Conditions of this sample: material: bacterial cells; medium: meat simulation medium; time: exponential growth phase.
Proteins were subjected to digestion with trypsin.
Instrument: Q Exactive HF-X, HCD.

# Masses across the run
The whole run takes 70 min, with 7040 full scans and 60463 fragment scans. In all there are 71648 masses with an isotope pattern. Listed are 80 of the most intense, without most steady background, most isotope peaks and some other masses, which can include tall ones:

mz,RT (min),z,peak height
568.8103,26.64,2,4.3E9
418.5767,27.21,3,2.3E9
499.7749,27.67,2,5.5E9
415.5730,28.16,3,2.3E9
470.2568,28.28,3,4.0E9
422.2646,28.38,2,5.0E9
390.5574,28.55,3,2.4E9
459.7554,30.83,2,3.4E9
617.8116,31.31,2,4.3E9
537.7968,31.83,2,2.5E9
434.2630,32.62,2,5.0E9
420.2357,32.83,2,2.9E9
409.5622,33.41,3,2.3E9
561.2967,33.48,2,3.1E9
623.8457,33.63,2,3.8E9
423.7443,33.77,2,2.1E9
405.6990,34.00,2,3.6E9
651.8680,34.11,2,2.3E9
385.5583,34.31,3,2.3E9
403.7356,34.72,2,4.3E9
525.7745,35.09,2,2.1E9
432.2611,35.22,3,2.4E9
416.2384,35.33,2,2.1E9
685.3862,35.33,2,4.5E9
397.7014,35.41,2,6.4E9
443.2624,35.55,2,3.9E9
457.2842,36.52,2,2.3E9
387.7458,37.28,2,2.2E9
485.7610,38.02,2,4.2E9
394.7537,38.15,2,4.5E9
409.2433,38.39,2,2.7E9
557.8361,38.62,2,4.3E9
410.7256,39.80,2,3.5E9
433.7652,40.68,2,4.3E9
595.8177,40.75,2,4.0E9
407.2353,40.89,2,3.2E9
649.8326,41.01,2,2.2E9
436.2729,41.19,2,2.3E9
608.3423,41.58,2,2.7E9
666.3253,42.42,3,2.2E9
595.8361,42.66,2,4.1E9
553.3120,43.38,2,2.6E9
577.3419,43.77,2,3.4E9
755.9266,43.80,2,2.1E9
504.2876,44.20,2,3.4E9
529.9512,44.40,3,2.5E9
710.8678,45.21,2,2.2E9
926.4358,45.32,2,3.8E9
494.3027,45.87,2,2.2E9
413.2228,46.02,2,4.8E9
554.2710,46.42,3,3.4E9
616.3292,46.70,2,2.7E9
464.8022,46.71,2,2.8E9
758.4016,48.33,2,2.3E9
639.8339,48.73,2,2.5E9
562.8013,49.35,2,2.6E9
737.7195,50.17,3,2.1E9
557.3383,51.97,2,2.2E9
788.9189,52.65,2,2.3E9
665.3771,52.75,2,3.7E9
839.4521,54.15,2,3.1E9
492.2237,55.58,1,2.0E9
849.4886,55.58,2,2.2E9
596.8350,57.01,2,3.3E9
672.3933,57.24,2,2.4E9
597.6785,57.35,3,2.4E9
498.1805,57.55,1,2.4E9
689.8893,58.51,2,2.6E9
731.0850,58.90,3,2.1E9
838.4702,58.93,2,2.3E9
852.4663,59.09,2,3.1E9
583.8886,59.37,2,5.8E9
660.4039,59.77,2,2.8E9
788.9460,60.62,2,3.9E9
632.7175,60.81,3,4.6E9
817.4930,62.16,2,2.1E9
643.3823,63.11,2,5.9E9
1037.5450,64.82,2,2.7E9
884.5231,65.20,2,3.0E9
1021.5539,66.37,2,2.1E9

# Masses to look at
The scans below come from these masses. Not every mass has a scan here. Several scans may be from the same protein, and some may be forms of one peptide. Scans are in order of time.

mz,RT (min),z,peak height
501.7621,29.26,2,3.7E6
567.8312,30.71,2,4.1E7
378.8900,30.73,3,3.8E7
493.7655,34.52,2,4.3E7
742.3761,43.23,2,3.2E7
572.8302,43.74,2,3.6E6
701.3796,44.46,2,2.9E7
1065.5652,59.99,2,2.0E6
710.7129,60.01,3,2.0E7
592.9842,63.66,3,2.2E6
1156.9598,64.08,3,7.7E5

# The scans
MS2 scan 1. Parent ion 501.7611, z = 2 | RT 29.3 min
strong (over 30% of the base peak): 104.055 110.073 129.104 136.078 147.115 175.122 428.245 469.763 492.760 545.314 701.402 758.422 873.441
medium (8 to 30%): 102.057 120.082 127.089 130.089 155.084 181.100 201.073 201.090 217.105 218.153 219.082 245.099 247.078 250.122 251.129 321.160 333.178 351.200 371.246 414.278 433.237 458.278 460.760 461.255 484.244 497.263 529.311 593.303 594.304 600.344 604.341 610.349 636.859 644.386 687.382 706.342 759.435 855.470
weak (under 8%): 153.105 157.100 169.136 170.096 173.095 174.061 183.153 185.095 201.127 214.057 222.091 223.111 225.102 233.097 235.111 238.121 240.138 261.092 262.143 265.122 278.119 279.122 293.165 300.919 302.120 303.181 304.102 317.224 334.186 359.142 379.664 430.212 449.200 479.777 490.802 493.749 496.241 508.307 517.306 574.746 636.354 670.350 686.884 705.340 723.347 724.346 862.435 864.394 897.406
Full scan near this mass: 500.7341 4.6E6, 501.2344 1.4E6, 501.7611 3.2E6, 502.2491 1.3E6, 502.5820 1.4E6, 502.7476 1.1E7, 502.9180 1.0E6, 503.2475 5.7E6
Best candidate: M[Oxidation]PGGVSSPVR
Probability: 0.99
Close rivals: nothing close
Peak identities: Imm-M (104.055) | y1 (175.122) | b2-CH4SO (181.100) | a2 (217.105) | b3-CH4SO (238.121) | b2 (245.099) | b3 (302.120) | y7 2+ (351.200) | b4 (359.142) | y3 (371.246) | y9 2+ (428.245) | y4 (458.278) | p-CH4SO 2+ (469.763) | p-H2O 2+ (492.760) | y5 (545.314) | y6 (644.386) | y7 (701.402) | y8 (758.422) | y9 (855.470)

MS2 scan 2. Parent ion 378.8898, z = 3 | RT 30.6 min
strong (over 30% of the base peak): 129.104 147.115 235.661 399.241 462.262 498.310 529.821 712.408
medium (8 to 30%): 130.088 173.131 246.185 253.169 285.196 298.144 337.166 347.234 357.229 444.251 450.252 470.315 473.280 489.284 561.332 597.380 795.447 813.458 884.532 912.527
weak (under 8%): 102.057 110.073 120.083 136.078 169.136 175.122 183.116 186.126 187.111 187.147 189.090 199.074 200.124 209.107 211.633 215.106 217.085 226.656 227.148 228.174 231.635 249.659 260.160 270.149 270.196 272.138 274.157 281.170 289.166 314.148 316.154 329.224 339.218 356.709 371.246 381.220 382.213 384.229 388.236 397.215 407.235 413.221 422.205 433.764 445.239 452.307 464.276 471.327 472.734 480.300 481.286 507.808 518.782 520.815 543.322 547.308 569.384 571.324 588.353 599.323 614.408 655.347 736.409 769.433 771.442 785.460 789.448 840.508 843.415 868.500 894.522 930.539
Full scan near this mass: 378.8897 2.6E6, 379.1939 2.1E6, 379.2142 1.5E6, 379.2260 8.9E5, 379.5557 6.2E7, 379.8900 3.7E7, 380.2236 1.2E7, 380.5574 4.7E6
Best candidate: AHQIPVTVNR
Probability: 0.90
Close rivals: nothing close
Peak identities: Imm-H (110.073) | y1 (175.122) | b2 (209.107) | y2-NH3 (272.138) | b5 2+ (274.157) | y2 (289.166) | b3 (337.166) | y3 (388.236) | b4 (450.252) | y4 (489.284) | b5 (547.308) | y5-NH3 (571.324) | y5 (588.353)

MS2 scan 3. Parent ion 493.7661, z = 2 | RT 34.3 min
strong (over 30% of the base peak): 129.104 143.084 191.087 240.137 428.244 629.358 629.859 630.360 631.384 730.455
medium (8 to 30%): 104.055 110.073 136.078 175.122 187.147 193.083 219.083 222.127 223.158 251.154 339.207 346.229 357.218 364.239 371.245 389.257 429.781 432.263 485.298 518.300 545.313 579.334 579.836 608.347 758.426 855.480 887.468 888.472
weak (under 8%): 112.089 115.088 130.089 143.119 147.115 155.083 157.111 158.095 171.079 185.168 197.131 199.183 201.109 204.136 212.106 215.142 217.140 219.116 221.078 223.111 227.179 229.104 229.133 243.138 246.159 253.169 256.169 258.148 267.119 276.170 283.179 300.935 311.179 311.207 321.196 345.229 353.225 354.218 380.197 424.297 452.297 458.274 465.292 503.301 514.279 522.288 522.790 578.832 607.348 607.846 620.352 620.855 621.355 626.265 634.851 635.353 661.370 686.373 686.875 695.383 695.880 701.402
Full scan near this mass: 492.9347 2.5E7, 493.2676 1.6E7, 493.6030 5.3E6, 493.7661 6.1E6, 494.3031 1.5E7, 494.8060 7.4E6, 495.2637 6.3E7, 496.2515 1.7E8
Compared with scan 1, this peptide measures about 15.99 Da lighter. The peaks in common include scan 1's y1, y3, y4, y5, y7, y8, y9 and y9 2+. Shifted by that mass: that scan's b2 to 229.104.
Best candidate: MPGGVSSPVR
Probability: 0.90
Close rivals: nothing close
Peak identities: Imm-M (104.055) | Imm-R-NH3 (112.089) | y1-H2O (157.111) | y1-NH3 (158.095) | y1 (175.122) | a2 (201.109) | b2 (229.104) | y3-NH3 (354.218) | y3 (371.245) | y9 2+ (428.244) | y4 (458.274) | y5 (545.313) | y7 (701.402) | y8 (758.426) | y9 (855.480)

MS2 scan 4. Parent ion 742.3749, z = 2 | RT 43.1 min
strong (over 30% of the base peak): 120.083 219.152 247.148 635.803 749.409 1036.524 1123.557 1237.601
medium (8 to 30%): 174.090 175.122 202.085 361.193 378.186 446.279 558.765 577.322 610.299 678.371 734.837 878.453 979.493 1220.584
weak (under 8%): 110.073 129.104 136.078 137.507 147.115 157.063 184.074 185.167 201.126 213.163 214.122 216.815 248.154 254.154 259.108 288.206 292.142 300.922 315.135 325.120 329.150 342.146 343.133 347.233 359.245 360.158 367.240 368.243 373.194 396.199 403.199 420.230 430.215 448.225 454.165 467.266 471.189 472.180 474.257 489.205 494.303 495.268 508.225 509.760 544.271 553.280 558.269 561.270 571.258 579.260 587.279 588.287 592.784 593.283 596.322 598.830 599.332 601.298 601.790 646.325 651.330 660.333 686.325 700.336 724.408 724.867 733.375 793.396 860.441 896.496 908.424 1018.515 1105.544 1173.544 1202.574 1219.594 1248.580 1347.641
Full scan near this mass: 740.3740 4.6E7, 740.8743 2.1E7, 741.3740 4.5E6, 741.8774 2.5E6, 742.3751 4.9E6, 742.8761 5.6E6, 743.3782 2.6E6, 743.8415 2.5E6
Best candidate: FVNSGTEATMSALR
Probability: 0.99
Close rivals: nothing close
Peak identities: Imm-F (120.083) | NS-CO internal (174.090) | y1 (175.122) | NS-H2O internal (184.074) | NS internal (202.085) | VN internal (214.122) | a2 (219.152) | b2 (247.148) | NSG internal (259.108) | y2 (288.206) | y3 (359.245) | NSGT internal (360.158) | b3 (361.193) | a4 (420.230) | b4-H2O (430.215) | y4 (446.279) | b4 (448.225) | y10-H2O 2+ (509.760) | y11-H2O 2+ (553.280) | y5 (577.322) | b6-H2O (588.287) | y12-H2O 2+ (610.299) | y6 (678.371) | p-H2O 2+ (733.375) | y7 (749.409) | y8-H2O (860.441) | y8 (878.453) | y9 (979.493) | y10-H2O (1018.515) | y10 (1036.524) | y11-H2O (1105.544) | y11 (1123.557) | y12-H2O (1219.594) | y12-NH3 (1220.584) | y12 (1237.601)

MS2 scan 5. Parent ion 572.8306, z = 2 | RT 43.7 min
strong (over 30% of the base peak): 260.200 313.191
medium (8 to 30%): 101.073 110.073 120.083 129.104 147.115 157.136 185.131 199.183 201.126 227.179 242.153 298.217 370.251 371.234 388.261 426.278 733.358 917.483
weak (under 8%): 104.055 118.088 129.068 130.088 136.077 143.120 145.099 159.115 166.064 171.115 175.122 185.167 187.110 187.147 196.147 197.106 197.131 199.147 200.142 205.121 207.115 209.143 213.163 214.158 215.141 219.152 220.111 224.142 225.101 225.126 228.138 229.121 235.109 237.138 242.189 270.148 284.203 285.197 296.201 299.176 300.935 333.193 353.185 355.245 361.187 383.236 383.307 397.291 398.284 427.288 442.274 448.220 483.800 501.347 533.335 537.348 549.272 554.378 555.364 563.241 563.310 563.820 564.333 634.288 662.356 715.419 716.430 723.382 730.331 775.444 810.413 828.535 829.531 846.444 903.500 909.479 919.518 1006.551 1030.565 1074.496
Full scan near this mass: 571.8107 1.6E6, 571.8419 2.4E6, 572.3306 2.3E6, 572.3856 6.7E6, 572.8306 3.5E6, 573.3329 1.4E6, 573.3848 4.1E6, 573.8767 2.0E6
Best candidate: QLQLLTN[Deamidated]SAR
Probability: 0.90
Close rivals: nothing close
Peak identities: a1 (101.073) | y1 (175.122) | a2 (214.158) | b2-H2O (224.142) | b2-NH3 (225.126) | b2 (242.153) | y3 (333.193) | b3-NH3 (353.185) | y4 (448.220) | y5 (549.272) | p-H2O 2+ (563.820) | y6 (662.356) | y7 (775.444) | y8 (903.500)

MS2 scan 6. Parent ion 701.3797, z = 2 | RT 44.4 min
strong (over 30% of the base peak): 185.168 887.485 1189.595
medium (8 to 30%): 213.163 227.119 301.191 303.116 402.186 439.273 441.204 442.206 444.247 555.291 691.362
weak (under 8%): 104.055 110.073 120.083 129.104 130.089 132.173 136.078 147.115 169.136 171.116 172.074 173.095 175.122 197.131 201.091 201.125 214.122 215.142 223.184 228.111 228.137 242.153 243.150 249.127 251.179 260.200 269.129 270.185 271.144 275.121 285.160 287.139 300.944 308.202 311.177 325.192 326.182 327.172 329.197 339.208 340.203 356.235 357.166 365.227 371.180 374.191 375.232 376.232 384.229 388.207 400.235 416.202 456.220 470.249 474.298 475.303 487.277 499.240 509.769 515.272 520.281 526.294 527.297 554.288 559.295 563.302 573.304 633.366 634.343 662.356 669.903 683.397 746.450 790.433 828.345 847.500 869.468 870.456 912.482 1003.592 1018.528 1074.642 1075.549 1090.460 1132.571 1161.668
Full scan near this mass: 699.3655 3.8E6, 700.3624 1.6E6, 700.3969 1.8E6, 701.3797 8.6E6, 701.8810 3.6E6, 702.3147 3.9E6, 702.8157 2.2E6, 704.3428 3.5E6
Best candidate: VIGGGMPVGAYAGPR
Probability: 0.99
Close rivals: nothing close
Peak identities: Imm-M (104.055) | Imm-Y (136.078) | PV-CO internal (169.136) | IG internal (171.116) | GGG internal (172.074) | y1 (175.122) | a2 (185.168) | PV internal (197.131) | b2 (213.163) | IGG internal (228.137) | b3 (270.185) | IGGG internal (285.160) | GGGM internal (303.116) | PVGA internal (325.192) | y3 (329.197) | a5 (356.235) | b5 (384.229) | y4 (400.235) | y9 2+ (444.247) | a6 (487.277) | y10 2+ (509.769) | b6 (515.272) | PVGAYA internal (559.295) | y5 (563.302) | y6 (634.343) | y7 (691.362) | y8 (790.433) | y9-NH3 (870.456) | y9 (887.485) | y10 (1018.528) | y11 (1075.549) | y12 (1132.571) | y13 (1189.595)

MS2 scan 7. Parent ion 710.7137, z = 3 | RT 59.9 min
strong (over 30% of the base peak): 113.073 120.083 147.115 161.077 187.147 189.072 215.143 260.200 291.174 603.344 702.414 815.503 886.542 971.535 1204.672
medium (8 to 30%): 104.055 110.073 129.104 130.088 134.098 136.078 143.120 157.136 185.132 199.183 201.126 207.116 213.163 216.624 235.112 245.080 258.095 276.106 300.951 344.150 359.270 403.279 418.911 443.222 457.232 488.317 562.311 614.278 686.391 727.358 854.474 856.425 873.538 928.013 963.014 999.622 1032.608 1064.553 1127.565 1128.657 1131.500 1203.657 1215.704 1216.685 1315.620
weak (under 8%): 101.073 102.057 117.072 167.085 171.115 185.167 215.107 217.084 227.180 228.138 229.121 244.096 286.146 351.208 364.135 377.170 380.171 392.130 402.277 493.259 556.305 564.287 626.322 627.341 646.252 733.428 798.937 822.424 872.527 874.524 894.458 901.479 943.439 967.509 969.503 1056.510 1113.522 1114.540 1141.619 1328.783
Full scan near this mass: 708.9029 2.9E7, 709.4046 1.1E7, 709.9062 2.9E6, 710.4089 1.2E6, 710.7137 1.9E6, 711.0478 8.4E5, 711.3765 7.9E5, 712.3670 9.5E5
Best candidate: GMSFGANHLSELALVDEVIK
Probability: 0.99
Close rivals: nothing close
Peak identities: Imm-E (102.057) | Imm-M (104.055) | Imm-H (110.073) | Imm-F (120.083) | y1-H2O (129.104) | y1-NH3 (130.088) | y1 (147.115) | LA-CO internal (157.136) | a2 (161.077) | LA internal (185.132) | LV-CO internal (185.167) | b2 (189.072) | LS internal (201.126) | SF-CO internal (207.116) | LV internal (213.163) | VD internal (215.107) | SE internal (217.084) | EV internal (229.121) | SF internal (235.112) | DE internal (245.080) | b3-H2O (258.095) | y2 (260.200) | b3 (276.106) | VDE internal (344.150) | y3 (359.270) | GANH internal (380.171) | VDEV internal (443.222) | LVDE internal (457.232) | y4 (488.317) | y5 (603.344) | b12-NH3 2+ (614.278) | y6 (702.414) | y13 2+ (733.428) | y7 (815.503) | y16 2+ (854.474) | y8 (886.542) | y17 2+ (928.013) | y18-NH3 2+ (963.014) | y18 2+ (971.535) | y9 (999.622) | y10 (1128.657) | b11 (1131.500) | y11 (1215.704) | b13 (1315.620) | y12 (1328.783)

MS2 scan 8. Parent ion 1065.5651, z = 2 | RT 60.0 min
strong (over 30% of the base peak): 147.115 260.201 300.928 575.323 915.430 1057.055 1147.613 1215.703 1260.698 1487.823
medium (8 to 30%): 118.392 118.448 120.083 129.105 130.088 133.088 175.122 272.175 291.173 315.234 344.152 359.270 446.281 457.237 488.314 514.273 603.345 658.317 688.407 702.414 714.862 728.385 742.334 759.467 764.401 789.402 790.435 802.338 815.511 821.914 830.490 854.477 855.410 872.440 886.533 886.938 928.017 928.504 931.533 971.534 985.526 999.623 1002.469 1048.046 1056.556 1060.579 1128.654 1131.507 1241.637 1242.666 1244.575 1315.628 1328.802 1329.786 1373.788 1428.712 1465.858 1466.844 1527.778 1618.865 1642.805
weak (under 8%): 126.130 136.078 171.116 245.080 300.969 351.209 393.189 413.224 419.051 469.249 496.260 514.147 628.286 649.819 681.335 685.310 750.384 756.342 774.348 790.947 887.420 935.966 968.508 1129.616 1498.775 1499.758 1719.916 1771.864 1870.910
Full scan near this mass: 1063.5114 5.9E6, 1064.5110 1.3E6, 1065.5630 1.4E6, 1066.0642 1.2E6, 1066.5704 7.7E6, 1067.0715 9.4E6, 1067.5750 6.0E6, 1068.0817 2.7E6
The same neutral mass as scan 7, at another charge and at about the same time. Recurring here: that scan's y8, y9, y10, y11, y12, y16 2+, y17 2+ and y18 2+.
Best candidate: GMSFGANHLSELALVDEVIK
Probability: 0.99
Close rivals: nothing close
Peak identities: Imm-F (120.083) | y1-H2O (129.105) | y1-NH3 (130.088) | y1 (147.115) | y2 (260.201) | VDE internal (344.152) | y3 (359.270) | LVDE internal (457.237) | y4 (488.314) | y5 (603.345) | b13 2+ (658.317) | y6 (702.414) | b14 2+ (714.862) | b15 2+ (764.401) | a8 (774.348) | y14 2+ (790.435) | b8 (802.338) | y7 (815.511) | b16 2+ (821.914) | y16 2+ (854.477) | y8 (886.533) | b9 (915.430) | y17 2+ (928.017) | b18 2+ (935.966) | y18 2+ (971.534) | y9 (999.623) | b10 (1002.469) | p-H2O 2+ (1056.556) | p-NH3 2+ (1057.055) | y10 (1128.654) | b11 (1131.507) | y11 (1215.703) | b12 (1244.575) | b13 (1315.628) | y12 (1328.802) | b14 (1428.712) | y13 (1465.858) | b15 (1527.778) | b16 (1642.805) | b17 (1771.864) | b18 (1870.910)

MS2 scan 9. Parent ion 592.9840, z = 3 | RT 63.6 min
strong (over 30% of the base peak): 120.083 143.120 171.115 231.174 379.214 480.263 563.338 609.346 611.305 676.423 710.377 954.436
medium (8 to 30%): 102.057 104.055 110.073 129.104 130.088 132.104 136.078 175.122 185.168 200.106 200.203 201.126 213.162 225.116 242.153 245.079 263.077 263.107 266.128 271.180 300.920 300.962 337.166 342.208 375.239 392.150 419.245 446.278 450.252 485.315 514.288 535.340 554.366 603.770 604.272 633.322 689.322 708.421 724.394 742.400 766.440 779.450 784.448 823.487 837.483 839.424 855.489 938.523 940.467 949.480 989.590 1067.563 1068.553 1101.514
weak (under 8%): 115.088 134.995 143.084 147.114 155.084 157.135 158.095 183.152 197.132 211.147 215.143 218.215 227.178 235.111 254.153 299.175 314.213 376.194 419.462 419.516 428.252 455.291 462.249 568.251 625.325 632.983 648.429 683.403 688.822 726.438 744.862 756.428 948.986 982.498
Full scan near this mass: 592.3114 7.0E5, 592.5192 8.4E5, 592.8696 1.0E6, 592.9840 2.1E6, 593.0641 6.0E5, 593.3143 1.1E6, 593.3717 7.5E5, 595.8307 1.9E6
Best candidate: HQALLIFDEVMTGFR
Probability: 0.99
Close rivals: nothing close
Peak identities: Imm-E (102.057) | Imm-M (104.055) | Imm-H (110.073) | Imm-F (120.083) | y1-NH3 (158.095) | y1 (175.122) | b2 (266.128) | b3 (337.166) | IFD internal (376.194) | y3 (379.214) | FDE internal (392.150) | b4 (450.252) | y4-H2O (462.249) | y4 (480.263) | a5 (535.340) | b5 (563.338) | y5 (611.305) | a6 (648.429) | b6 (676.423) | y6 (710.377) | b7 (823.487) | y7 (839.424) | b8 (938.523) | y8 (954.436) | b9 (1067.563) | y9 (1101.514)

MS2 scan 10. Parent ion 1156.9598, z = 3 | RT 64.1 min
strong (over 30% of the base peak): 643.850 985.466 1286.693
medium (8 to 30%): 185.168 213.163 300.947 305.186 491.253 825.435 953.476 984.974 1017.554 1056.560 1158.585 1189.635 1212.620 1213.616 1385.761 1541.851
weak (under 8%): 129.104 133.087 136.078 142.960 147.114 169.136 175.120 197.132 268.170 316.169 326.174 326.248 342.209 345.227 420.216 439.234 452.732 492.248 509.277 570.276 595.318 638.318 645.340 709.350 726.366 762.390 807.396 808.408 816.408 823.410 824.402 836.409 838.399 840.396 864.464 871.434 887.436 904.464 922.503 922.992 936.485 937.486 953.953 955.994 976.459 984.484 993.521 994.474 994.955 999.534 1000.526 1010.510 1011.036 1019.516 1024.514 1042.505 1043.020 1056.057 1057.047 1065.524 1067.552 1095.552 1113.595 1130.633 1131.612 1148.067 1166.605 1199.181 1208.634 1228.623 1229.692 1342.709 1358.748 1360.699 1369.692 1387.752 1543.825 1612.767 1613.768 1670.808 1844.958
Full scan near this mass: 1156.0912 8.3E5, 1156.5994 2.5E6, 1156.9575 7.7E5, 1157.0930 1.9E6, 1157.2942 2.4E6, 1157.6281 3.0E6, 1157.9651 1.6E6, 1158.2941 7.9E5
Best candidate: QYKDQVAAIIVEPVAGNMGVVPPVENYLEGLR
Probability: 0.90
Close rivals: nothing close
Peak identities: Imm-Y (136.078) | PV-CO internal (169.136) | y1 (175.120) | IV-CO internal (185.168) | PV internal (197.132) | IV internal (213.163) | PVA internal (268.170) | VEP internal (326.174) | IIV internal (326.248) | y3 (345.227) | PVAGN internal (439.234) | b8 2+ (452.732) | b9 2+ (509.277) | PVAGNM internal (570.276) | y10 2+ (595.318) | y11 2+ (643.850) | b6 (762.390) | b7-NH3 (816.408) | y7 (864.464) | b8-NH3 (887.436) | b8 (904.464) | b18-NH3 2+ (955.994) | y8 (993.521) | b9-H2O (999.534) | b9-NH3 (1000.526) | b9 (1017.554) | y20 2+ (1056.057) | b10-NH3 (1113.595) | b10 (1130.633) | b22-H2O 2+ (1131.612) | y10 (1189.635) | b11 (1229.692) | y11 (1286.693) | b12 (1358.748) | y12 (1385.761) | y14 (1541.851)

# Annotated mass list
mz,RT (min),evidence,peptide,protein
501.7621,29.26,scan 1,M[Oxidation]PGGVSSPVR,hemL
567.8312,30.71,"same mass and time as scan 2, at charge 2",AHQIPVTVNR,hemL
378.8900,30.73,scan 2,AHQIPVTVNR,hemL
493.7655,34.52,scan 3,MPGGVSSPVR,hemL
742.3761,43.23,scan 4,FVNSGTEATMSALR,hemL
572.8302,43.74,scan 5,QLQLLTN[Deamidated]SAR,hemL
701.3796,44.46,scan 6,VIGGGMPVGAYAGPR,hemL
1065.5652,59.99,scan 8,GMSFGANHLSELALVDEVIK,hemL
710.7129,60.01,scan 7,GMSFGANHLSELALVDEVIK,hemL
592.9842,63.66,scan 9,HQALLIFDEVMTGFR,hemL
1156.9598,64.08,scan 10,QYKDQVAAIIVEPVAGNMGVVPPVENYLEGLR,hemL

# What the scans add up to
- Scans 1, 2, 3, 4, 5, 6, 7, 8, 9 and 10: 8 peptides of Glutamate-1-semialdehyde 2,1-aminomutase (hemL, A0A1D2KDS5). These scans cover residues 20-29, 87-106, 116-129, 198-229, 235-249, 271-285, 345-354 and 428-437 of its 437 residues.